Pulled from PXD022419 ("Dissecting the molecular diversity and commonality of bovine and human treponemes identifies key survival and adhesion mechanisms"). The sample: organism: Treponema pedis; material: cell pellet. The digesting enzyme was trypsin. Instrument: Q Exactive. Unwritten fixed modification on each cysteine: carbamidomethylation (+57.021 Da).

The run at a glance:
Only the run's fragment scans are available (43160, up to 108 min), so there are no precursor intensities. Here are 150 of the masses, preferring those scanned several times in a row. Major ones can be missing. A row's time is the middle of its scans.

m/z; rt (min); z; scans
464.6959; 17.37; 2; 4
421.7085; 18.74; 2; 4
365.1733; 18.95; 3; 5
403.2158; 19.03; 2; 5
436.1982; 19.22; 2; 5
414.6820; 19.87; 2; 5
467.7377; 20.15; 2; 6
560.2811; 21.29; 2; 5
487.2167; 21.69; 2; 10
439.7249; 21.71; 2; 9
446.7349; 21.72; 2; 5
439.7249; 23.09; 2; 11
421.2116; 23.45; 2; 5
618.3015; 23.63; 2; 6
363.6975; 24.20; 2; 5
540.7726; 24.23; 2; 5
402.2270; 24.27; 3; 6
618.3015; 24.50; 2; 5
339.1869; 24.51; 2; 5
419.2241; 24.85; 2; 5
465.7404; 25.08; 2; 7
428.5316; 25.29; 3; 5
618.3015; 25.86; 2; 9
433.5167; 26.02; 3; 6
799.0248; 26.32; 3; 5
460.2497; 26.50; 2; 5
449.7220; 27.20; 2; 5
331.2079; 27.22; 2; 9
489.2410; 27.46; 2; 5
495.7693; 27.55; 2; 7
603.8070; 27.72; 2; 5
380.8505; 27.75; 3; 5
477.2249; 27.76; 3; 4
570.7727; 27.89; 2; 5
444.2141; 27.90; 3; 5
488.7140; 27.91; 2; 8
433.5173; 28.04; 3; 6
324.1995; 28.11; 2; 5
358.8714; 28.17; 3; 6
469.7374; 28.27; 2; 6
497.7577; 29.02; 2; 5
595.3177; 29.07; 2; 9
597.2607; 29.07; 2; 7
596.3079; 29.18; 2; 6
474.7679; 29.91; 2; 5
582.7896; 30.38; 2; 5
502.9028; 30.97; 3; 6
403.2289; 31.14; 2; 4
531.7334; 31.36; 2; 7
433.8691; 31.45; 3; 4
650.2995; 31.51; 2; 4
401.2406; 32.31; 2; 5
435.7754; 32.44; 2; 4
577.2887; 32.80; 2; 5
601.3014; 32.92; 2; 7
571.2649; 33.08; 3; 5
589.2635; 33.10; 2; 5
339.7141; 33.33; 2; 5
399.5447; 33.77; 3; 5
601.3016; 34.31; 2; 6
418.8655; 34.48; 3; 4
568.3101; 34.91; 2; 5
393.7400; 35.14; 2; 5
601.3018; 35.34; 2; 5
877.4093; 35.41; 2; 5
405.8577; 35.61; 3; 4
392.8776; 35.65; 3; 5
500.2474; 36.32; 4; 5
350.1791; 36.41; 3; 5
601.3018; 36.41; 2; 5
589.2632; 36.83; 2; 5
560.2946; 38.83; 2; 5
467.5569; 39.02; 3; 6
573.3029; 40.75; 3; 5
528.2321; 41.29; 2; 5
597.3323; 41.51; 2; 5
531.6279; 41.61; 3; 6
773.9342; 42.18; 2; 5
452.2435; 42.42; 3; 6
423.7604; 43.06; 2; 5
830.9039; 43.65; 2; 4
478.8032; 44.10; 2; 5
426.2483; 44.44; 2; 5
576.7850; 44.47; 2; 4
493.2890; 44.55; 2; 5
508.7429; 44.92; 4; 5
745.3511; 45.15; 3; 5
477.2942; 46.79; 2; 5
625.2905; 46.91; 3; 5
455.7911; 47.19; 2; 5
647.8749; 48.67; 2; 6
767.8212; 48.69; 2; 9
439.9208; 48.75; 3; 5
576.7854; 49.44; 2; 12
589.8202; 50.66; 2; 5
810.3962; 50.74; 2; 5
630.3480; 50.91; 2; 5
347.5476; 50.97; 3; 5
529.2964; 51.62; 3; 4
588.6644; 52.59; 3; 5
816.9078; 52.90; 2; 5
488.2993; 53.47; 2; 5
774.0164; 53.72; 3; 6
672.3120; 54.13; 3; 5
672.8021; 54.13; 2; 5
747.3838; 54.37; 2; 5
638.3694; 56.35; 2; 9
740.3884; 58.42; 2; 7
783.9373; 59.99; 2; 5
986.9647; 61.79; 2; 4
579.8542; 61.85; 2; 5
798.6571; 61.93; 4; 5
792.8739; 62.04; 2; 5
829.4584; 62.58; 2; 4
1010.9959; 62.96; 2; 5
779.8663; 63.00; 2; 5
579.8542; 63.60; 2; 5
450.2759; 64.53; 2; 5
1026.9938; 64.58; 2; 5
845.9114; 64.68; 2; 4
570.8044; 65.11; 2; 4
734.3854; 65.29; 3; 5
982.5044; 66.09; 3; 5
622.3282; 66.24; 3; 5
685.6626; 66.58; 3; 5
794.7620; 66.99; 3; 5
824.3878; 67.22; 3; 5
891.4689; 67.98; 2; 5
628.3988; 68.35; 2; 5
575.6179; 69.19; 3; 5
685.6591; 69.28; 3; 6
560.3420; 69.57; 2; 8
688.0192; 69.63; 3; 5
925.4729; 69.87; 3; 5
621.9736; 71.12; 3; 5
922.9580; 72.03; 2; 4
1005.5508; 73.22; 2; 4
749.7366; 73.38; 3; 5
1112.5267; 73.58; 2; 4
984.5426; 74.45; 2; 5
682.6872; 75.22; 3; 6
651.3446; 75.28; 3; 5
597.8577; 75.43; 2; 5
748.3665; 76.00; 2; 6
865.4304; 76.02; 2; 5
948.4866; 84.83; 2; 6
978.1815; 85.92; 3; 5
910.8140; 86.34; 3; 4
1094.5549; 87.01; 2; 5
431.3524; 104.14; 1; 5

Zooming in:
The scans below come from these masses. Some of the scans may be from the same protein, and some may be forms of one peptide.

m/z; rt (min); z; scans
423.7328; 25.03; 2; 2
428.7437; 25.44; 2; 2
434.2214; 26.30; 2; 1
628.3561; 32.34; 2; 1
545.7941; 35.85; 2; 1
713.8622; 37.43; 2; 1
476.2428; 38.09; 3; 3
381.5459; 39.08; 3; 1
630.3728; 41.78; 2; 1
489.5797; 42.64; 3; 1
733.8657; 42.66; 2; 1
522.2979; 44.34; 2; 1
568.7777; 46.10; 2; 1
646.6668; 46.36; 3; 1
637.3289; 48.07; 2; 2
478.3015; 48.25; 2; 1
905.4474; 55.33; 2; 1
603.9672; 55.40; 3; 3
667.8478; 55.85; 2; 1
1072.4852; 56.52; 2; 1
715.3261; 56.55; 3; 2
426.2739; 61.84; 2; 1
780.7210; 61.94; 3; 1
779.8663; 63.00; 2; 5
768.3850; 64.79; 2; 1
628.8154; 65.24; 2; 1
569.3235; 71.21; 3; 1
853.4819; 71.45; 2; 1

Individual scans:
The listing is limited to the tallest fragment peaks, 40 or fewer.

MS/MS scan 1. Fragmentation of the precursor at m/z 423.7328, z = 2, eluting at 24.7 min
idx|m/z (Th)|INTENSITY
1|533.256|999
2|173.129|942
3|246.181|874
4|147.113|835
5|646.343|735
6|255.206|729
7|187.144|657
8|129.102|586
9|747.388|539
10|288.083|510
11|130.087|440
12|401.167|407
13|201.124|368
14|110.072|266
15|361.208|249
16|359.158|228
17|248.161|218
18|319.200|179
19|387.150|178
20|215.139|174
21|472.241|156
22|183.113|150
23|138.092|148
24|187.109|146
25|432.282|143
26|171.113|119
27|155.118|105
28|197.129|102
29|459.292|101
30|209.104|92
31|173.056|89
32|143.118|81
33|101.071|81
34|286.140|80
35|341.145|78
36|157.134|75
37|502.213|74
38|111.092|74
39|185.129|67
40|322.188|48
What it could be: {"VTIGDDVK": 0.99}
From: Ferredoxin-NADP(+) reductase subunit alpha (TPE_1107, S5ZZD5, Treponema pedis)
Annotated peaks: [(129.102, "y1-H2O"), (130.087, "y1-NH3"), (143.118, "int. IG-CO"), (147.113, "y1"), (171.113, "int. IG"), (173.056, "int. GD"), (173.129, "a2"), (183.113, "b2-H2O"), (187.144, "int. TI-CO"), (197.129, "int. TI-H2O"), (201.124, "b2"), (215.139, "int. TI"), (246.181, "y2"), (286.140, "int. IGD"), (288.083, "int. GDD"), (361.208, "y3"), (387.150, "int. GDDV"), (401.167, "int. IGDD"), (533.256, "y5"), (646.343, "y6"), (747.388, "y7")]

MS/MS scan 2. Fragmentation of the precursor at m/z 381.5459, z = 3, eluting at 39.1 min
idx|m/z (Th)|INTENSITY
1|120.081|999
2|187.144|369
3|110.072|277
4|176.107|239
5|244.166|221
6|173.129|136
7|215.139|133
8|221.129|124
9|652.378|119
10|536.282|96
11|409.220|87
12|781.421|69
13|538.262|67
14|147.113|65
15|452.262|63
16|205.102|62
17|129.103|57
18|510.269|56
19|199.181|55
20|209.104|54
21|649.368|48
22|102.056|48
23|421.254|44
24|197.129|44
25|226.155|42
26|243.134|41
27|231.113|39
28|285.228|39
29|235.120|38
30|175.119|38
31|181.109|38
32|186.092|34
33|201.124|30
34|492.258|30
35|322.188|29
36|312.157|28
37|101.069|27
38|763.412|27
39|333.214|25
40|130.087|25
What it could be: unassigned

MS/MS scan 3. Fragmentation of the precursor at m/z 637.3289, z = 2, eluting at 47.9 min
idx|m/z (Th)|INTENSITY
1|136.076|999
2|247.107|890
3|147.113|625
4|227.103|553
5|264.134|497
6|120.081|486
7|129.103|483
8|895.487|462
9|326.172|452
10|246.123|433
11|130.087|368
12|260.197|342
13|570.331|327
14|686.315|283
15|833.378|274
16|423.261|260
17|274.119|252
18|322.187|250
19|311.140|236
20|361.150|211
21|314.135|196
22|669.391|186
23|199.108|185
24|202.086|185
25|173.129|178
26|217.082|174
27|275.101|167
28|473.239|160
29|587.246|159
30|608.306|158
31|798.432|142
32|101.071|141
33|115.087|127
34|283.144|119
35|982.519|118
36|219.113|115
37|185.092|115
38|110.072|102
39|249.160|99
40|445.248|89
What it could be: {"QYSPEVFYLK": 0.99}
From: Ferredoxin-NADP(+) reductase subunit alpha (TPE_1107, S5ZZD5, Treponema pedis)
Annotated peaks: [(101.071, "a1"), (120.081, "imm F"), (129.103, "y1-H2O"), (130.087, "y1-NH3"), (136.076, "imm Y"), (147.113, "y1"), (185.092, "int. SP"), (199.108, "int. PE-CO"), (227.103, "int. PE"), (260.197, "y2"), (264.134, "a2"), (274.119, "b2-H2O"), (275.101, "b2-NH3"), (283.144, "int. FY-CO"), (311.140, "int. FY"), (314.135, "int. SPE"), (326.172, "int. PEV"), (361.150, "b3-H2O"), (423.261, "y3"), (473.239, "int. PEVF"), (570.331, "y4"), (587.246, "b5-H2O"), (669.391, "y5"), (686.315, "b6-H2O"), (798.432, "y6"), (833.378, "b7-H2O"), (895.487, "y7"), (982.519, "y8")]

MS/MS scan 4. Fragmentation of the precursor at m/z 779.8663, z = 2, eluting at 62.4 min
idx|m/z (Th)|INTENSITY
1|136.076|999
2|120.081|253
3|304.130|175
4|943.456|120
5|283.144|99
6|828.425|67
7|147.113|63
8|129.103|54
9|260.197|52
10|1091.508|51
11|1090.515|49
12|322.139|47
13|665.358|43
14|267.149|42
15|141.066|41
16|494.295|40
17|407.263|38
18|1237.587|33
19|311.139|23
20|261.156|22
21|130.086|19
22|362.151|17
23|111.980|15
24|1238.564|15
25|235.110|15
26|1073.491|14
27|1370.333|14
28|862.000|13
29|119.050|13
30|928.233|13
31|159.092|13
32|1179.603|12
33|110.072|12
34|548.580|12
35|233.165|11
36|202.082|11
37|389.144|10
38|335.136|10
What it could be: {"GTYFFDYGNSFLK": 0.99}
From: Urocanate hydratase (hutU, A0AAE6M8N8, Treponema phagedenis)
Annotated peaks: [(120.081, "imm F"), (129.103, "y1-H2O"), (130.086, "y1-NH3"), (136.076, "imm Y"), (141.066, "b2-H2O"), (147.113, "y1"), (202.082, "int. NS"), (235.110, "int. SF"), (260.197, "y2"), (283.144, "int. YF-CO"), (304.130, "b3-H2O"), (311.139, "int. YF"), (322.139, "b3"), (335.136, "int. YGN"), (407.263, "y3"), (494.295, "y4"), (665.358, "y6"), (828.425, "y7"), (943.456, "y8"), (1073.491, "y9-NH3"), (1090.515, "y9"), (1091.508, "y9 13C"), (1237.587, "y10")]

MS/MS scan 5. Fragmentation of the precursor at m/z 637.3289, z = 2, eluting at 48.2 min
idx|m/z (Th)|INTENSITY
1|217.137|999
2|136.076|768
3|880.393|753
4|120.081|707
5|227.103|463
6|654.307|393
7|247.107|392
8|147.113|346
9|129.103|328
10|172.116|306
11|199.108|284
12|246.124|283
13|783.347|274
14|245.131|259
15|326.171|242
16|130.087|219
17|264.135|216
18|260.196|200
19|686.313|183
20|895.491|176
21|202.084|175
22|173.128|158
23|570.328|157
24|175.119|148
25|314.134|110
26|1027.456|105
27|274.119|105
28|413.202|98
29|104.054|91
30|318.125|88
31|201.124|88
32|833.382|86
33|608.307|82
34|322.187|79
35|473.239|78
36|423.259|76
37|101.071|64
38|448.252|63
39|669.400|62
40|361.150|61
The same precursor as scan 3 and at about the same time. The peaks in common include scan 3's y1, y2, y3, y4, y5 and y7.
What it could be: {"QYSPEVFYLK": 0.99}
From: Ferredoxin-NADP(+) reductase subunit alpha (TPE_1107, S5ZZD5, Treponema pedis)
Annotated peaks: [(101.071, "a1"), (120.081, "imm F"), (129.103, "y1-H2O"), (130.087, "y1-NH3"), (136.076, "imm Y"), (147.113, "y1"), (260.196, "y2"), (264.135, "a2"), (274.119, "b2-H2O"), (314.134, "int. SPE"), (326.171, "int. PEV"), (361.150, "b3-H2O"), (413.202, "int. SPEV"), (423.259, "y3"), (448.252, "y7++"), (473.239, "int. PEVF"), (570.328, "y4"), (669.400, "y5"), (686.313, "b6-H2O"), (833.382, "b7-H2O"), (895.491, "y7")]

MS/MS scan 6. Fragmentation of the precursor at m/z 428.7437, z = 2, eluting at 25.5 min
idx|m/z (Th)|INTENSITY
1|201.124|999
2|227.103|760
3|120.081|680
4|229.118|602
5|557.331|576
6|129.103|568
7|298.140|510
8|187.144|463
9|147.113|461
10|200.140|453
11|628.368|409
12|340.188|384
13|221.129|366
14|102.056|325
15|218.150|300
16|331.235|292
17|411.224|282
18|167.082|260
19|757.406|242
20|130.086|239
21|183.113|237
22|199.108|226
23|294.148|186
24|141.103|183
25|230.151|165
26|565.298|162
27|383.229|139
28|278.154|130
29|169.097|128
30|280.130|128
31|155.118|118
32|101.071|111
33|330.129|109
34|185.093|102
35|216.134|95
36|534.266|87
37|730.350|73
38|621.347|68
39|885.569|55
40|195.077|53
What it could be: {"VEAPEIAK": 0.99}
From: Ferredoxin-NADP(+) reductase subunit alpha (TPE_1107, S5ZZD5, Treponema pedis)
Annotated peaks: [(102.056, "imm E"), (129.103, "y1-H2O"), (130.086, "y1-NH3"), (147.113, "y1"), (200.140, "y2-H2O"), (201.124, "a2"), (218.150, "y2"), (229.118, "b2"), (280.130, "int. EAP-H2O"), (298.140, "int. EAP"), (331.235, "y3"), (340.188, "int. PEI"), (411.224, "int. APEI"), (557.331, "y5"), (628.368, "y6"), (757.406, "y7")]

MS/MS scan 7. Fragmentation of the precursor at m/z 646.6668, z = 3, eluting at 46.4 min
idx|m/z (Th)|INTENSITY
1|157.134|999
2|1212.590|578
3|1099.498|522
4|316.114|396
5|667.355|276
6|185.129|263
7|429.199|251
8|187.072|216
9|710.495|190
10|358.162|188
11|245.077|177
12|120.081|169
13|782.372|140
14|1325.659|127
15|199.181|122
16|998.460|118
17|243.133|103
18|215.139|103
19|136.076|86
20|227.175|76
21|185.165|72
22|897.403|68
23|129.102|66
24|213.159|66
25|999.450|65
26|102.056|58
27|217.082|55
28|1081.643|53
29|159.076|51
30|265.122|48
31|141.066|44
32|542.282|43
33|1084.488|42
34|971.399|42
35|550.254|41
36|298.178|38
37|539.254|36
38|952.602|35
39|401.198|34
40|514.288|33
What it could be: {"AIADELIITTDDGSYGRK": 0.90}
From: Ferredoxin-NADP(+) reductase subunit alpha (TPE_1107, S5ZZD5, Treponema pedis)
Annotated peaks: [(102.056, "imm E"), (129.102, "y1-H2O"), (136.076, "imm Y"), (157.134, "a2"), (159.076, "int. AD-CO"), (185.129, "b2"), (187.072, "int. AD"), (199.181, "int. LI-CO"), (215.139, "int. IT"), (217.082, "int. TD"), (227.175, "int. LI"), (243.133, "int. EL"), (245.077, "int. DE"), (316.114, "int. ADE"), (358.162, "int. DEL"), (429.199, "int. IADE"), (550.254, "y10++"), (667.355, "y6"), (782.372, "y7"), (897.403, "y8"), (998.460, "y9"), (1099.498, "y10"), (1212.590, "y11"), (1325.659, "y12")]

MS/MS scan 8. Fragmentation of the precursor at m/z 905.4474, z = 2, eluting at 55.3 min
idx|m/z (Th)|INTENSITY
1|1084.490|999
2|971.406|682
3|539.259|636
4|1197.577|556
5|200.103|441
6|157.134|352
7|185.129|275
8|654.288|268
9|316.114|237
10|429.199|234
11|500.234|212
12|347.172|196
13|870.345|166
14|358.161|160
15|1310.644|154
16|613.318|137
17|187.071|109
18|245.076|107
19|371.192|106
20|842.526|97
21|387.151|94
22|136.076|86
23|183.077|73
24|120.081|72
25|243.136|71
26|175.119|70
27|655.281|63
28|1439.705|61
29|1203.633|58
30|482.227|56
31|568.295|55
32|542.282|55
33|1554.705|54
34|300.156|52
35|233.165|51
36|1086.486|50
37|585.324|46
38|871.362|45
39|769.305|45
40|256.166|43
Compared with scan 7, the neutral mass is about 128.10 Da lighter. Shared peaks include that scan's b2. Moved by the same mass: that scan's y6 to 539.259 (y5 here), y7 to 654.288 (y6 here), y8 to 769.305 (y7 here), y9 to 870.345 (y8 here), y10 to 971.406 (y9 here).
What it could be: {"AIADELIITTDDGSYGR": 0.99}
From: Ferredoxin-NADP(+) reductase subunit alpha (TPE_1107, S5ZZD5, Treponema pedis)
Annotated peaks: [(136.076, "imm Y"), (157.134, "a2"), (175.119, "y1"), (185.129, "b2"), (187.071, "int. AD"), (243.136, "int. EL"), (245.076, "int. DE"), (256.166, "b3"), (300.156, "int. IAD"), (316.114, "int. ADE"), (358.161, "int. DEL"), (371.192, "b4"), (429.199, "int. IADE"), (482.227, "y4"), (500.234, "b5"), (539.259, "y5"), (585.324, "a6"), (613.318, "b6"), (654.288, "y6"), (769.305, "y7"), (870.345, "y8"), (971.406, "y9"), (1084.490, "y10"), (1197.577, "y11"), (1310.644, "y12"), (1439.705, "y13"), (1554.705, "y14")]

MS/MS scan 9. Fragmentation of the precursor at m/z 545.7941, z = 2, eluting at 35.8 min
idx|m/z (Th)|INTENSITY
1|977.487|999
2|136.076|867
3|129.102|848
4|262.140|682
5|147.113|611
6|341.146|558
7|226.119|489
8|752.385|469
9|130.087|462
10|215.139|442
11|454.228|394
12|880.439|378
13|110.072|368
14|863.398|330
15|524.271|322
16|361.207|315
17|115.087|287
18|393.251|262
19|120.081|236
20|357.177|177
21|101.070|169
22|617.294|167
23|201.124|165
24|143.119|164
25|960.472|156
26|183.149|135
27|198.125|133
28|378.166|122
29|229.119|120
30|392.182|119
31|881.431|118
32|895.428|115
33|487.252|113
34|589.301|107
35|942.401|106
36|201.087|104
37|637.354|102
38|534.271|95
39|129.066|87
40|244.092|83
What it could be: {"LPQDIYVDK": 0.99}
From: Uncharacterized protein (TPE_1919, S6A0W0, Treponema pedis)
Annotated peaks: [(101.070, "imm Q"), (129.102, "y1-H2O"), (130.087, "y1-NH3"), (136.076, "imm Y"), (147.113, "y1"), (183.149, "a2"), (198.125, "int. PQ-CO"), (201.124, "int. DI-CO"), (226.119, "int. PQ"), (229.119, "int. DI"), (244.092, "int. QD"), (262.140, "y2"), (341.146, "int. PQD"), (357.177, "int. QDI"), (361.207, "y3"), (378.166, "int. YVD"), (392.182, "int. DIY"), (454.228, "b4"), (524.271, "y4"), (617.294, "int. PQDIY"), (637.354, "y5"), (752.385, "y6"), (880.439, "y7"), (960.472, "y8-NH3"), (977.487, "y8")]

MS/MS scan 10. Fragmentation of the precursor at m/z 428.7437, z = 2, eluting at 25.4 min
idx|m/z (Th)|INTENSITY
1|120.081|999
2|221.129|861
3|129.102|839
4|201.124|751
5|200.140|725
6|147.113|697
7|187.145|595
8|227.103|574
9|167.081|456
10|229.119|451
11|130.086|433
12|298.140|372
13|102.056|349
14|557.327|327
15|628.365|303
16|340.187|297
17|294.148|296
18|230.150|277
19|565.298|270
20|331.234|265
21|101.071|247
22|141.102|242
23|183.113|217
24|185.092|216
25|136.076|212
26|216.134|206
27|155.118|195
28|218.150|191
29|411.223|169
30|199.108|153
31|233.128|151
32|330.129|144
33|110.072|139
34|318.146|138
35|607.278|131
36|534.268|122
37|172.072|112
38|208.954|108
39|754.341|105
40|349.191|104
The same precursor as scan 6 and at about the same time. Recurring here: that scan's b2, y1, y2, y3, y5 and y6.
What it could be: {"VEAPEIAK": 0.99}
From: Ferredoxin-NADP(+) reductase subunit alpha (TPE_1107, S5ZZD5, Treponema pedis)
Annotated peaks: [(102.056, "imm E"), (129.102, "y1-H2O"), (130.086, "y1-NH3"), (147.113, "y1"), (200.140, "y2-H2O"), (201.124, "a2"), (218.150, "y2"), (229.119, "b2"), (298.140, "int. EAP"), (331.234, "y3"), (340.187, "int. PEI"), (411.223, "int. APEI"), (557.327, "y5"), (628.365, "y6")]

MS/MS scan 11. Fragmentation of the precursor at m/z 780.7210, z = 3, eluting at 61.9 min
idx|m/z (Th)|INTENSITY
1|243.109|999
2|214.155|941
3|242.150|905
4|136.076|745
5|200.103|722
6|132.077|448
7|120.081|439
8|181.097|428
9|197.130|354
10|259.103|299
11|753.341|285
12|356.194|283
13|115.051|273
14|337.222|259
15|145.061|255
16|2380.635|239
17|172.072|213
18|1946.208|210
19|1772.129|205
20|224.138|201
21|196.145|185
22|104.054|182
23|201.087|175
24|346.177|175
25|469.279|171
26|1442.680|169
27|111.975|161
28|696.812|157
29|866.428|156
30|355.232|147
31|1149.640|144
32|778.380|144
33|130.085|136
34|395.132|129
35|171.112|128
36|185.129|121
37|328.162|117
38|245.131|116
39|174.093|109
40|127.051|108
What it could be: unidentified

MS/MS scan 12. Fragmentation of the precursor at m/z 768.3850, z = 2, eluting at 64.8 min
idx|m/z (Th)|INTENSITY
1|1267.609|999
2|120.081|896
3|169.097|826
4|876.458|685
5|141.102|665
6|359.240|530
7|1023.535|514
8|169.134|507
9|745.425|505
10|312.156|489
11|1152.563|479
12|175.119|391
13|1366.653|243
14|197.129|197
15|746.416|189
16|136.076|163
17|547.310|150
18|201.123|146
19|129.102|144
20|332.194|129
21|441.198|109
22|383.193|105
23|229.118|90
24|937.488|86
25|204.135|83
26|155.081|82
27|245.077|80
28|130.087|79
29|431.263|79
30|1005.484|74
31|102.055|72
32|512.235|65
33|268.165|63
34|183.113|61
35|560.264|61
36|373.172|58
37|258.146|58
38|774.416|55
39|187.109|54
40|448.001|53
What it could be: no peptide assigned

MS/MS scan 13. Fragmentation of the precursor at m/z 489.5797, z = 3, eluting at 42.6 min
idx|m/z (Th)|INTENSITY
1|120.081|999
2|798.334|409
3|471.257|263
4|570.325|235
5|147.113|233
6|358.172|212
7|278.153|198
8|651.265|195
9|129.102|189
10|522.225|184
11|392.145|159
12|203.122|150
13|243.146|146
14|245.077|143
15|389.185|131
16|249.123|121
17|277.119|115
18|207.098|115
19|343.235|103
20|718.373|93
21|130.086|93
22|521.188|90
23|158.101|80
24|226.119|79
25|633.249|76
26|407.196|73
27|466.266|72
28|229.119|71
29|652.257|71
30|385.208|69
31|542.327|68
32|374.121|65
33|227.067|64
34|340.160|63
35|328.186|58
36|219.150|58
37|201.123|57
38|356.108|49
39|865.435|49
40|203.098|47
What it could be: {"NKDLVVFEDEMK": 0.99}
From: Ferredoxin-NADP(+) reductase subunit alpha (TPE_1107, S5ZZD5, Treponema pedis)
Annotated peaks: [(120.081, "imm F"), (129.102, "y1-H2O"), (130.086, "y1-NH3"), (147.113, "y1"), (201.123, "int. DL-CO"), (226.119, "b2-NH3"), (227.067, "int. ED-H2O"), (229.119, "int. DL"), (243.146, "b2"), (245.077, "int. ED"), (249.123, "int. FE-CO"), (277.119, "int. FE"), (278.153, "y2"), (328.186, "int. DLV"), (340.160, "b3-H2O"), (356.108, "int. EDE-H2O"), (358.172, "b3"), (374.121, "int. EDE"), (389.185, "y3-H2O"), (392.145, "int. FED"), (407.196, "y3"), (471.257, "b4"), (521.188, "int. FEDE"), (522.225, "y4"), (542.327, "a5"), (570.325, "b5"), (633.249, "y5-H2O"), (651.265, "y5"), (798.334, "y6")]

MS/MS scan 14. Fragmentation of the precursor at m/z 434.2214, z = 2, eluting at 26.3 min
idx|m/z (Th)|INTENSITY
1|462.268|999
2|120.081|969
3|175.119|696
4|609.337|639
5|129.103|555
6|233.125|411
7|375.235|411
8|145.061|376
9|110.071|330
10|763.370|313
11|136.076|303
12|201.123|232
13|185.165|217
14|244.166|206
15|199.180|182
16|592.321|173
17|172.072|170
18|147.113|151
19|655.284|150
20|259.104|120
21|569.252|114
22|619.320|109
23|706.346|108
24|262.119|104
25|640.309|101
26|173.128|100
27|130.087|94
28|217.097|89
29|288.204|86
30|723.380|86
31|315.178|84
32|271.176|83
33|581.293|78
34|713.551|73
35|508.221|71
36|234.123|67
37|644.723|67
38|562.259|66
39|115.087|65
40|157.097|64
What it could be: {"SGNFSSLR": 0.99}
From: Uncharacterized protein (TPE_1919, S6A0W0, Treponema pedis)
Annotated peaks: [(120.081, "imm F"), (145.061, "b2"), (172.072, "int. GN"), (173.128, "int. SL-CO"), (175.119, "y1"), (201.123, "int. SL"), (234.123, "int. NF-CO"), (259.104, "b3"), (262.119, "int. NF"), (271.176, "y2-NH3"), (288.204, "y2"), (375.235, "y3"), (462.268, "y4"), (609.337, "y5"), (723.380, "y6"), (763.370, "y7-NH3")]

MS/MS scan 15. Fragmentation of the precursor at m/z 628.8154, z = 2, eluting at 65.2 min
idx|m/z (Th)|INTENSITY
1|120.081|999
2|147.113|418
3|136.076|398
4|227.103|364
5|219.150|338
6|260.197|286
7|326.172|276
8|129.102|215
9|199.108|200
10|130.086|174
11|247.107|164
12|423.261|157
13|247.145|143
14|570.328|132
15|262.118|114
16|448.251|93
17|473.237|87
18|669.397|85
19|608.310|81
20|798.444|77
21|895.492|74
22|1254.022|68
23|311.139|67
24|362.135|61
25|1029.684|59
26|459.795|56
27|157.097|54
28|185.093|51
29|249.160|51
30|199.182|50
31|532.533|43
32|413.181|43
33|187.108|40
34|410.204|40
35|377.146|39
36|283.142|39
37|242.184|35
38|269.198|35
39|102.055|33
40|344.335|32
Compared with scan 3, the neutral mass is about 17.03 Da lighter. Shared peaks include scan 3's y1, y2, y3, y4, y5, y6 and y7.
What it could be: {"(-17.03)-QYSPEVFYLK": 0.99}
From: Ferredoxin-NADP(+) reductase subunit alpha (TPE_1107, S5ZZD5, Treponema pedis)
Annotated peaks: [(102.055, "imm E"), (120.081, "imm F"), (129.102, "y1-H2O"), (130.086, "y1-NH3"), (136.076, "imm Y"), (147.113, "y1"), (157.097, "int. SP-CO"), (185.093, "int. SP"), (199.108, "int. PE-CO"), (219.150, "int. VF-CO"), (227.103, "int. PE"), (242.184, "y2-H2O"), (247.107, "a2"), (247.145, "int. VF"), (260.197, "y2"), (283.142, "int. FY-CO"), (311.139, "int. FY"), (326.172, "int. PEV"), (362.135, "b3"), (423.261, "y3"), (448.251, "y7++"), (473.237, "int. PEVF"), (570.328, "y4"), (669.397, "y5"), (798.444, "y6"), (895.492, "y7")]

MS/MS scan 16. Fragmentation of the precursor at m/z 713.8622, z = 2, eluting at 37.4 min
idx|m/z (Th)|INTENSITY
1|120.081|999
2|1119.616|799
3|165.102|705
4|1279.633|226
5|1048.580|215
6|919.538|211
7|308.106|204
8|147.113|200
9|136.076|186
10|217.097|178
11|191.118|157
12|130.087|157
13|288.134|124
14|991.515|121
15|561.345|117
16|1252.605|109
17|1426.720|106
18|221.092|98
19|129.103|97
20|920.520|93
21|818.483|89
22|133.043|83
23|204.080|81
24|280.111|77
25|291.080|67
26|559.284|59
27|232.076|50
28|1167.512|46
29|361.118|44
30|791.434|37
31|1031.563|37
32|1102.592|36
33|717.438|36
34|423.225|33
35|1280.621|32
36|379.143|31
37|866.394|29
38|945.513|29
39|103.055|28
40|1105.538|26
What it could be: {"FCAETTRPFGIK": 0.99}
From: Ferredoxin-NADP(+) reductase subunit alpha (TPE_1107, S5ZZD5, Treponema pedis)
Annotated peaks: [(120.081, "imm F"), (129.103, "y1-H2O"), (130.087, "y1-NH3"), (133.043, "imm C(cam)"), (147.113, "y1"), (204.080, "int. CA-CO"), (232.076, "int. CA"), (280.111, "a2"), (308.106, "b2"), (361.118, "int. CAE"), (379.143, "b3"), (561.345, "y5"), (717.438, "y6"), (818.483, "y7"), (866.394, "b7"), (919.538, "y8"), (1031.563, "y9-NH3"), (1048.580, "y9"), (1102.592, "y10-NH3"), (1119.616, "y10"), (1167.512, "b10"), (1279.633, "y11"), (1280.621, "b11"), (1426.720, "prec")]

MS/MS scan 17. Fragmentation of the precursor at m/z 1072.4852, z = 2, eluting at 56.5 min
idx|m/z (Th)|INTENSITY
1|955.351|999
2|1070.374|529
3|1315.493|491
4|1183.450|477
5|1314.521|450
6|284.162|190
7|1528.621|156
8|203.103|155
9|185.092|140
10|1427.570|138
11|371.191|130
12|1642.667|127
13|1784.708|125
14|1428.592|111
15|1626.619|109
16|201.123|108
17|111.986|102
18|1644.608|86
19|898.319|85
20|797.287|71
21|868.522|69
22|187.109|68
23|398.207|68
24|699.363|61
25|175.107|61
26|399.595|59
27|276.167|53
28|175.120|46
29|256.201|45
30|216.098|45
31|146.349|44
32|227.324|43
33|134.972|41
What it could be: {"TTVSLNTIMIDGTGMCGGCR": 0.99}
From: Ferredoxin-NADP(+) reductase subunit alpha (TPE_1107, S5ZZD5, Treponema pedis)
Annotated peaks: [(175.107, "a2"), (175.120, "y1"), (185.092, "b2-H2O"), (187.109, "int. VS"), (201.123, "int. TV"), (203.103, "b2"), (216.098, "int. NT"), (284.162, "b3-H2O"), (371.191, "b4-H2O"), (699.363, "b7-H2O"), (797.287, "y7"), (898.319, "y8"), (955.351, "y9"), (1070.374, "y10"), (1183.450, "y11"), (1314.521, "y12"), (1427.570, "y13"), (1528.621, "y14"), (1642.667, "y15")]

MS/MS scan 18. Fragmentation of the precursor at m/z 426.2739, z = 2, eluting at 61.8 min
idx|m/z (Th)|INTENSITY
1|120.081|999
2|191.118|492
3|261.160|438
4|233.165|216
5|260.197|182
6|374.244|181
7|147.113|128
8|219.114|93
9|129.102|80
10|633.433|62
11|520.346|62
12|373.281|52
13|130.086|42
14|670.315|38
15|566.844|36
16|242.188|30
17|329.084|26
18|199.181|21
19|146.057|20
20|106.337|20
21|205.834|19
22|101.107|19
What it could be: {"AFLFLLK": 0.99}
From: Uncharacterized protein (TPE_1919, S6A0W0, Treponema pedis)
Annotated peaks: [(101.107, "imm K"), (120.081, "imm F"), (129.102, "y1-H2O"), (130.086, "y1-NH3"), (147.113, "y1"), (191.118, "a2"), (219.114, "b2"), (233.165, "int. FL-CO"), (242.188, "y2-H2O"), (260.197, "y2"), (261.160, "int. FL"), (373.281, "y3"), (374.244, "int. LFL"), (520.346, "y4"), (633.433, "y5")]

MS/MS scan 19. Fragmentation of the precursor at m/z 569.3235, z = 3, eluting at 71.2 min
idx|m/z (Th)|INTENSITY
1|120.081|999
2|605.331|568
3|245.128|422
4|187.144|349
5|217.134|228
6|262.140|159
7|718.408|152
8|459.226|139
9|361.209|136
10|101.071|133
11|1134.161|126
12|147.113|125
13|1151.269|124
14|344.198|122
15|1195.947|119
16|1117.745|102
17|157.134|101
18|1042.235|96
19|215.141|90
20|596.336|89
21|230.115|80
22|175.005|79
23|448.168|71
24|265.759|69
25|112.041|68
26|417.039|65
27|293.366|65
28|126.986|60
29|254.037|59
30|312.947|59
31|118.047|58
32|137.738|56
What it could be: {"TLTQGLQFVIPFVDK": 0.90}
From: Protein HflK (TPE_2040, S6A8W0, Treponema pedis)
Annotated peaks: [(101.071, "imm Q"), (120.081, "imm F"), (147.113, "y1"), (187.144, "a2"), (215.141, "b2"), (217.134, "int. PF-CO"), (230.115, "int. TQ"), (245.128, "int. PF"), (262.140, "y2"), (344.198, "int. PFV"), (361.209, "y3"), (459.226, "int. PFVD"), (596.336, "b6-H2O"), (605.331, "y5"), (718.408, "y6")]

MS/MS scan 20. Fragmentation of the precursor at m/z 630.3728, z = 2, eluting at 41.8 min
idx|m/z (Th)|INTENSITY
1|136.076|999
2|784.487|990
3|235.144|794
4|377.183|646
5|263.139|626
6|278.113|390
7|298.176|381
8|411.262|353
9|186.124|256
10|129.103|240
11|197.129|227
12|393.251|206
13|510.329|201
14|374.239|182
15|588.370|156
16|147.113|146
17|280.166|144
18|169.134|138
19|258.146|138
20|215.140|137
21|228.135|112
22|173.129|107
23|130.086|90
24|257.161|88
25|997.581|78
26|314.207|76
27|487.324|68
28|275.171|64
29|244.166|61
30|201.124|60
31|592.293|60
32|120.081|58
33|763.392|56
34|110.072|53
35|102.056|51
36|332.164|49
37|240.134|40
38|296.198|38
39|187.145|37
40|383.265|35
What it could be: {"VYNVPVTIVQK": 0.99}
From: Protein HflK (TPE_2040, S6A8W0, Treponema pedis)
Annotated peaks: [(129.103, "y1-H2O"), (130.086, "y1-NH3"), (136.076, "imm Y"), (147.113, "y1"), (169.134, "int. VP-CO"), (173.129, "int. VT-CO"), (187.145, "int. TI-CO"), (197.129, "int. VP"), (201.124, "int. VT"), (215.140, "int. TI"), (228.135, "int. VQ"), (235.144, "a2"), (257.161, "y2-H2O"), (258.146, "y2-NH3"), (263.139, "b2"), (275.171, "y2"), (278.113, "int. YN"), (280.166, "int. PVT-H2O"), (296.198, "int. VPV"), (298.176, "int. PVT"), (314.207, "int. VTI"), (374.239, "y3"), (377.183, "b3"), (411.262, "int. PVTI"), (487.324, "y4"), (510.329, "int. PVTIV"), (588.370, "y5"), (784.487, "y7")]

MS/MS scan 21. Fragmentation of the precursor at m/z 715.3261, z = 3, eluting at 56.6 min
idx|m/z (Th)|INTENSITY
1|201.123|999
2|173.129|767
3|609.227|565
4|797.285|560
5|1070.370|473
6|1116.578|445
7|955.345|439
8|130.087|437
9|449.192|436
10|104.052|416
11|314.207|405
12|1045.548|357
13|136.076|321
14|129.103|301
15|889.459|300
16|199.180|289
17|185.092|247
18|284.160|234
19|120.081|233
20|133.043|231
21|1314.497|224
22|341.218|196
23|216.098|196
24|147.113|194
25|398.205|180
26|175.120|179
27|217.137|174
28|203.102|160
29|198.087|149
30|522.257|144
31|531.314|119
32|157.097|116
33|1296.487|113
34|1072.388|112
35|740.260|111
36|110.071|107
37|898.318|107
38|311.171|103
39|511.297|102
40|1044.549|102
Same neutral mass as scan 17, at another charge and at about the same time. Recurring here: scan 17's b2, y1, y7, y8, y9, y10 and y12.
What it could be: {"TTVSLNTIMIDGTGMCGGCR": 0.99}
From: Ferredoxin-NADP(+) reductase subunit alpha (TPE_1107, S5ZZD5, Treponema pedis)
Annotated peaks: [(104.052, "imm M"), (133.043, "imm C(cam)"), (175.120, "y1"), (185.092, "b2-H2O"), (198.087, "int. GTG-H2O"), (203.102, "b2"), (216.098, "int. GTG"), (284.160, "b3-H2O"), (449.192, "y4"), (609.227, "y5"), (740.260, "y6"), (797.285, "y7"), (898.318, "y8"), (955.345, "y9"), (1070.370, "y10"), (1296.487, "y12-H2O"), (1314.497, "y12")]

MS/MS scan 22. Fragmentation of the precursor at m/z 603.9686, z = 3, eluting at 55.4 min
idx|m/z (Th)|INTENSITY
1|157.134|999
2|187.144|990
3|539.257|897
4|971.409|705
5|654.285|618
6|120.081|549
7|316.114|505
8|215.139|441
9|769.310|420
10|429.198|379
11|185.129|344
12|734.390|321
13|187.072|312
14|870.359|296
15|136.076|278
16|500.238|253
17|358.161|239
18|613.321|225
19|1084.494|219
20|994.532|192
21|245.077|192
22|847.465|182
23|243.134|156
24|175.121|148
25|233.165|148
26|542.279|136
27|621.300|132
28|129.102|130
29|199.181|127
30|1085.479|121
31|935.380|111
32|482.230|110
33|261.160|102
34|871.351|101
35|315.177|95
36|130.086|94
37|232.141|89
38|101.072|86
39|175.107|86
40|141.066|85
Same neutral mass as scan 8, at another charge and at about the same time. Shared peaks include that scan's y1, y4, y5, y6, y7, y8, y9 and y10.
What it could be: {"AIADELIITTDDGSYGR": 0.99}
From: Ferredoxin-NADP(+) reductase subunit alpha (TPE_1107, S5ZZD5, Treponema pedis)
Annotated peaks: [(136.076, "imm Y"), (157.134, "a2"), (175.121, "y1"), (185.129, "b2"), (187.072, "int. AD"), (187.144, "int. IT-CO"), (215.139, "int. IT"), (232.141, "y2"), (243.134, "int. EL"), (245.077, "int. DE"), (316.114, "int. ADE"), (358.161, "int. DEL"), (429.198, "int. IADE"), (482.230, "y4"), (500.238, "b5"), (539.257, "y5"), (613.321, "b6"), (654.285, "y6"), (769.310, "y7"), (870.359, "y8"), (971.409, "y9"), (1084.494, "y10")]

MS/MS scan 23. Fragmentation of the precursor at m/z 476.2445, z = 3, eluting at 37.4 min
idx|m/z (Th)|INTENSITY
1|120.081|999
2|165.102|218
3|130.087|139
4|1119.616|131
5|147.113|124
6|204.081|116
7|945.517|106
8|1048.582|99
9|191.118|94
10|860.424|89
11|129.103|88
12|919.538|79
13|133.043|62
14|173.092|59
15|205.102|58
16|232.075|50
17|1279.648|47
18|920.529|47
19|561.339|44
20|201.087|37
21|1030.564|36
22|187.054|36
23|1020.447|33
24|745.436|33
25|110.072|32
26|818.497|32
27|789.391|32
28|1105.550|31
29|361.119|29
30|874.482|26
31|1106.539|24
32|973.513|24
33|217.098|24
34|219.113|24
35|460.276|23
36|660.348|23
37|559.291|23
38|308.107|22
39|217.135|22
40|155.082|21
The same neutral mass as scan 16, in a different charge state and at about the same time. Recurring here: scan 16's b2, y1, y5, y7, y8, y9, y10 and y11.
What it could be: {"FCAETTRPFGIK": 0.99}
From: Ferredoxin-NADP(+) reductase subunit alpha (TPE_1107, S5ZZD5, Treponema pedis)
Annotated peaks: [(120.081, "imm F"), (129.103, "y1-H2O"), (130.087, "y1-NH3"), (133.043, "imm C(cam)"), (147.113, "y1"), (173.092, "int. AE-CO"), (201.087, "int. AE"), (204.081, "int. CA-CO"), (232.075, "int. CA"), (308.107, "b2"), (361.119, "int. CAE"), (460.276, "y8++"), (561.339, "y5"), (818.497, "y7"), (919.538, "y8"), (1030.564, "y9-H2O"), (1048.582, "y9"), (1119.616, "y10"), (1279.648, "y11")]

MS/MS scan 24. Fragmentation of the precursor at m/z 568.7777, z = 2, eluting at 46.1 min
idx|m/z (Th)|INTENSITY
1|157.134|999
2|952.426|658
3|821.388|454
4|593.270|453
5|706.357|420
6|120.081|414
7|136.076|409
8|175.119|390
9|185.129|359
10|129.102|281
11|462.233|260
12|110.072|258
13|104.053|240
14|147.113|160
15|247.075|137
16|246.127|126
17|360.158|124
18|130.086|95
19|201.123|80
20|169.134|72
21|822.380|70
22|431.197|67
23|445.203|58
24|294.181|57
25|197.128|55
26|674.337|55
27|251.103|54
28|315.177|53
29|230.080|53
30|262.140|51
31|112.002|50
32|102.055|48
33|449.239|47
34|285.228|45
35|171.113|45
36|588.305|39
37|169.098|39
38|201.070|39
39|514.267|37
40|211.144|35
What it could be: {"AIMDIMGTER": 0.99}
From: Protein HflK (TPE_2040, S6A8W0, Treponema pedis)
Annotated peaks: [(102.055, "imm E"), (104.053, "imm M"), (157.134, "a2"), (175.119, "y1"), (185.129, "b2"), (247.075, "int. MD"), (360.158, "int. IMD"), (431.197, "b4"), (445.203, "y4-NH3"), (462.233, "y4"), (593.270, "y5"), (706.357, "y6"), (821.388, "y7"), (952.426, "y8")]

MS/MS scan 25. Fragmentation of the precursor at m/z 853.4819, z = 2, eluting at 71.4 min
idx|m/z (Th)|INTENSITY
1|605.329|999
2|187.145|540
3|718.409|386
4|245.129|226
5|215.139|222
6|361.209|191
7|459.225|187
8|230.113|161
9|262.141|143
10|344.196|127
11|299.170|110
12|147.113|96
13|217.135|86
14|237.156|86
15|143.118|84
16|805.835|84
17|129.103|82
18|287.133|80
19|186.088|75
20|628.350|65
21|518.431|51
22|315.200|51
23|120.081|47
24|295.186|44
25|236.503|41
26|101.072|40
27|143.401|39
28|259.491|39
The same neutral mass as scan 19, at another charge and at about the same time. Recurring here: that scan's b2, y1, y2, y3, y5 and y6.
What it could be: {"TLTQGLQFVIPFVDK": 0.90}
From: Protein HflK (TPE_2040, S6A8W0, Treponema pedis)
Annotated peaks: [(101.072, "imm Q"), (120.081, "imm F"), (129.103, "y1-H2O"), (147.113, "y1"), (186.088, "int. QG"), (187.145, "a2"), (215.139, "b2"), (217.135, "int. PF-CO"), (230.113, "int. TQ"), (245.129, "int. PF"), (262.141, "y2"), (287.133, "int. TQG"), (299.170, "int. QGL"), (344.196, "int. PFV"), (361.209, "y3"), (459.225, "int. PFVD"), (605.329, "y5"), (718.409, "y6")]

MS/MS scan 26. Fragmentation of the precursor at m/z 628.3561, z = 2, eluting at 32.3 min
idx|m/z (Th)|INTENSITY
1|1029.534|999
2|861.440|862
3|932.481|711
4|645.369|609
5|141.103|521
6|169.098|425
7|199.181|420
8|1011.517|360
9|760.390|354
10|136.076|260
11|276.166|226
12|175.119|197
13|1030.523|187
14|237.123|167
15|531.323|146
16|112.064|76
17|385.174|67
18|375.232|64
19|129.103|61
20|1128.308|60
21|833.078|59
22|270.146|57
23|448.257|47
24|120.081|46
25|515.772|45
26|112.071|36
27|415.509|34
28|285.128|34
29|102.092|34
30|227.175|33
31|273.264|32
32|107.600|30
What it could be: {"IIPATDNGVVTR": 0.99}
From: Protein HflK (TPE_2040, S6A8W0, Treponema pedis)
Annotated peaks: [(141.103, "int. PA-CO"), (169.098, "int. PA"), (175.119, "y1"), (199.181, "a2"), (227.175, "b2"), (270.146, "int. PAT"), (276.166, "y2"), (375.232, "y3"), (385.174, "int. PATD"), (531.323, "y5"), (645.369, "y6"), (760.390, "y7"), (861.440, "y8"), (932.481, "y9"), (1011.517, "y10-H2O"), (1029.534, "y10")]

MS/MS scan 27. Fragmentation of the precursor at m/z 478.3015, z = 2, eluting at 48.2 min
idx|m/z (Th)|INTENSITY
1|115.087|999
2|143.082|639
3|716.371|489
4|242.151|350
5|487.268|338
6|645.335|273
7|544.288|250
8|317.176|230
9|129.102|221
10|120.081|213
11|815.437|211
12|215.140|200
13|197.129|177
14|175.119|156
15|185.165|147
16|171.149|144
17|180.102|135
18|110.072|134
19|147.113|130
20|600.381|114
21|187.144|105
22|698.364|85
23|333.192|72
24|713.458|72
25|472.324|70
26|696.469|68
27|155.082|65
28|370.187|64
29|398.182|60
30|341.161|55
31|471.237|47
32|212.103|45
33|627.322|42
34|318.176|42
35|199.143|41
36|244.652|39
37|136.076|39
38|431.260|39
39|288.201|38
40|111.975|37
What it could be: {"ELLQIAIR": 0.80}
From: GTPase Der (engA, S5ZQV0, Treponema pedis), if the peptide is right
Annotated peaks: [(175.119, "y1"), (215.140, "a2"), (288.201, "y2"), (472.324, "y4"), (600.381, "y5"), (713.458, "y6")]

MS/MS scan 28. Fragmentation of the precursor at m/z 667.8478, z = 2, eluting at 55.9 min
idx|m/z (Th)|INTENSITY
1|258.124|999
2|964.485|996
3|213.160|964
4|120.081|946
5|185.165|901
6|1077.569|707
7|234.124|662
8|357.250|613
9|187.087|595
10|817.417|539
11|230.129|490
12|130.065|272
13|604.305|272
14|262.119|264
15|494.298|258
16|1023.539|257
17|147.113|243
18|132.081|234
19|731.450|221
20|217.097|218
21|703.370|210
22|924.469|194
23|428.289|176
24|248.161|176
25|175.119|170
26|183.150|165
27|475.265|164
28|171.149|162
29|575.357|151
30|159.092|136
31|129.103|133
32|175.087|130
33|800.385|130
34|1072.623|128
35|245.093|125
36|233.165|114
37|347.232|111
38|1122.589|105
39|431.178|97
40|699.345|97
What it could be: {"AWLFNVENSVR": 0.99}
From: Protein HflK (TPE_2040, S6A8W0, Treponema pedis)
Annotated peaks: [(120.081, "imm F"), (159.092, "imm W"), (175.119, "y1"), (230.129, "a2"), (234.124, "int. FN-CO"), (258.124, "b2"), (262.119, "int. FN"), (475.265, "y4"), (604.305, "y5"), (703.370, "y6"), (800.385, "y7-NH3"), (817.417, "y7"), (964.485, "y8"), (1077.569, "y9")]
Probably co-isolated: VLVVDDSIFVTK, 2+, precursor 667.88. Ions: y1 147.113, b2 213.160, y2 248.161, y3 347.232, y4 494.298, y8 924.469, y9 1023.539

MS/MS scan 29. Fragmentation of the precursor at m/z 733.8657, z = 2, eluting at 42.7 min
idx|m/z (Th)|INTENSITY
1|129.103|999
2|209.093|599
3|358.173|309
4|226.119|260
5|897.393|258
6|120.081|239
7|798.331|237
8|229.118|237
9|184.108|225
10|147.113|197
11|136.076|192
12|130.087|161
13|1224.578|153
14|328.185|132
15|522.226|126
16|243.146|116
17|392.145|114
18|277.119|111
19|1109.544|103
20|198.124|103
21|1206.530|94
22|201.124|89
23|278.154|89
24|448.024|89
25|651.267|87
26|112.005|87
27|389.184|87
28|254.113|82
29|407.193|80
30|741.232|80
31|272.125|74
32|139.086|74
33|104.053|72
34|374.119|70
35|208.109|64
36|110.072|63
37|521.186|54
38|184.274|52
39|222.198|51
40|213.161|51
The same neutral mass as scan 13, at another charge and at about the same time. Recurring here: scan 13's b2, b3, y1, y2, y3, y4, y5 and y6.
What it could be: {"NKDLVVFEDEMK": 0.99}
From: Ferredoxin-NADP(+) reductase subunit alpha (TPE_1107, S5ZZD5, Treponema pedis)
Annotated peaks: [(104.053, "imm M"), (120.081, "imm F"), (129.103, "y1-H2O"), (130.087, "y1-NH3"), (147.113, "y1"), (201.124, "int. DL-CO"), (213.161, "int. LV"), (226.119, "b2-NH3"), (229.118, "int. DL"), (243.146, "b2"), (277.119, "int. FE"), (278.154, "y2"), (328.185, "int. DLV"), (358.173, "b3"), (374.119, "int. EDE"), (389.184, "y3-H2O"), (392.145, "int. FED"), (407.193, "y3"), (521.186, "int. FEDE"), (522.226, "y4"), (651.267, "y5"), (798.331, "y6"), (897.393, "y7"), (1109.544, "y9"), (1224.578, "y10")]

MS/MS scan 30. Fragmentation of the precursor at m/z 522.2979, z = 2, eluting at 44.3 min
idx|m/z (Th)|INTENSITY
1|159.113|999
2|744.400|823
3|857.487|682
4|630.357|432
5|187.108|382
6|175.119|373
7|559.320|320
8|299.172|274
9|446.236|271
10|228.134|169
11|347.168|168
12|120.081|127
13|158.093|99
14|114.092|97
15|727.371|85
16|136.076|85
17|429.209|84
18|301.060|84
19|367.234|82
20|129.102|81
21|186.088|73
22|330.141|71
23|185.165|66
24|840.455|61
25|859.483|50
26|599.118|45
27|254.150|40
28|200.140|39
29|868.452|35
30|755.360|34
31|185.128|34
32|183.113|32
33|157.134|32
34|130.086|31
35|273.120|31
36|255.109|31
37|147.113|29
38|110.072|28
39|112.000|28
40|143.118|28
What it could be: {"SVINALVGDR": 0.99}
From: Protein HflK (TPE_2040, S6A8W0, Treponema pedis)
Annotated peaks: [(157.134, "int. AL-CO"), (158.093, "y1-NH3"), (159.113, "a2"), (175.119, "y1"), (185.128, "int. AL"), (186.088, "int. NA"), (187.108, "b2"), (200.140, "int. IN-CO"), (228.134, "int. IN"), (273.120, "y2-NH3"), (299.172, "int. INA"), (330.141, "y3-NH3"), (347.168, "y3"), (429.209, "y4-NH3"), (446.236, "y4"), (559.320, "y5"), (630.357, "y6"), (727.371, "y7-NH3"), (744.400, "y7"), (840.455, "y8-NH3"), (857.487, "y8")]

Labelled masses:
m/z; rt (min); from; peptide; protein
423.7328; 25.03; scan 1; VTIGDDVK; Ferredoxin-NADP(+) reductase subunit alpha (S5ZZD5)
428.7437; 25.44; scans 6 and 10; VEAPEIAK; Ferredoxin-NADP(+) reductase subunit alpha (S5ZZD5)
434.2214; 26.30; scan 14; SGNFSSLR; Uncharacterized protein (S6A0W0)
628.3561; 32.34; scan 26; IIPATDNGVVTR; Protein HflK (S6A8W0)
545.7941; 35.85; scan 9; LPQDIYVDK; Uncharacterized protein (S6A0W0)
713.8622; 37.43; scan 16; FCAETTRPFGIK; Ferredoxin-NADP(+) reductase subunit alpha (S5ZZD5)
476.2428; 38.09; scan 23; FCAETTRPFGIK; Ferredoxin-NADP(+) reductase subunit alpha (S5ZZD5)
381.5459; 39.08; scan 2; unknown; -
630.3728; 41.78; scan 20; VYNVPVTIVQK; Protein HflK (S6A8W0)
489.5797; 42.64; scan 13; NKDLVVFEDEMK; Ferredoxin-NADP(+) reductase subunit alpha (S5ZZD5)
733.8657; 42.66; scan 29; NKDLVVFEDEMK; Ferredoxin-NADP(+) reductase subunit alpha (S5ZZD5)
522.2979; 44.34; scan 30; SVINALVGDR; Protein HflK (S6A8W0)
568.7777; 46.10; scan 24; AIMDIMGTER; Protein HflK (S6A8W0)
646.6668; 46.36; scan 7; AIADELIITTDDGSYGRK; Ferredoxin-NADP(+) reductase subunit alpha (S5ZZD5)
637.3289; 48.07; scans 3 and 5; QYSPEVFYLK; Ferredoxin-NADP(+) reductase subunit alpha (S5ZZD5)
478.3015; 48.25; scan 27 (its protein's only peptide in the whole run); ELLQIAIR (uncertain); engA, if the peptide is right (rests on one peptide)
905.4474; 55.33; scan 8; AIADELIITTDDGSYGR; Ferredoxin-NADP(+) reductase subunit alpha (S5ZZD5)
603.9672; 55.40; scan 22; AIADELIITTDDGSYGR; Ferredoxin-NADP(+) reductase subunit alpha (S5ZZD5)
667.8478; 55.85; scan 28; AWLFNVENSVR; Protein HflK (S6A8W0)
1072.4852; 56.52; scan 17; TTVSLNTIMIDGTGMCGGCR; Ferredoxin-NADP(+) reductase subunit alpha (S5ZZD5)
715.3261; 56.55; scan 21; TTVSLNTIMIDGTGMCGGCR; Ferredoxin-NADP(+) reductase subunit alpha (S5ZZD5)
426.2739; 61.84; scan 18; AFLFLLK; Uncharacterized protein (S6A0W0)
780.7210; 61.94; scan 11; unknown; -
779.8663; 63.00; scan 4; GTYFFDYGNSFLK; hutU
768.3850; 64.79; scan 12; unknown; -
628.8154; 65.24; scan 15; (-17.03)-QYSPEVFYLK; Ferredoxin-NADP(+) reductase subunit alpha (S5ZZD5)
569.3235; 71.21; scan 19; TLTQGLQFVIPFVDK; Protein HflK (S6A8W0)
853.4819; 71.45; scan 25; TLTQGLQFVIPFVDK; Protein HflK (S6A8W0)

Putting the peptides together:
- Scans 1, 3, 5, 6, 7, 8, 10, 13, 15, 16, 17, 21, 22, 23 and 29: 8 peptides of Ferredoxin-NADP(+) reductase subunit alpha (TPE_1107, S5ZZD5, Treponema pedis). These scans cover residues 9-26, 136-165 and 196-235 of its 278 residues.
- Scans 9, 14 and 18: 3 peptides of Uncharacterized protein (TPE_1919, S6A0W0, Treponema pedis). These scans cover residues 95-102, 126-132 and 254-262 of its 303 residues.
- Scans 19, 20, 24, 25, 26, 28 and 30: 6 peptides of Protein HflK (TPE_2040, S6A8W0, Treponema pedis). These scans cover residues 33-44, 51-76, 125-135 and 145-164 of its 316 residues.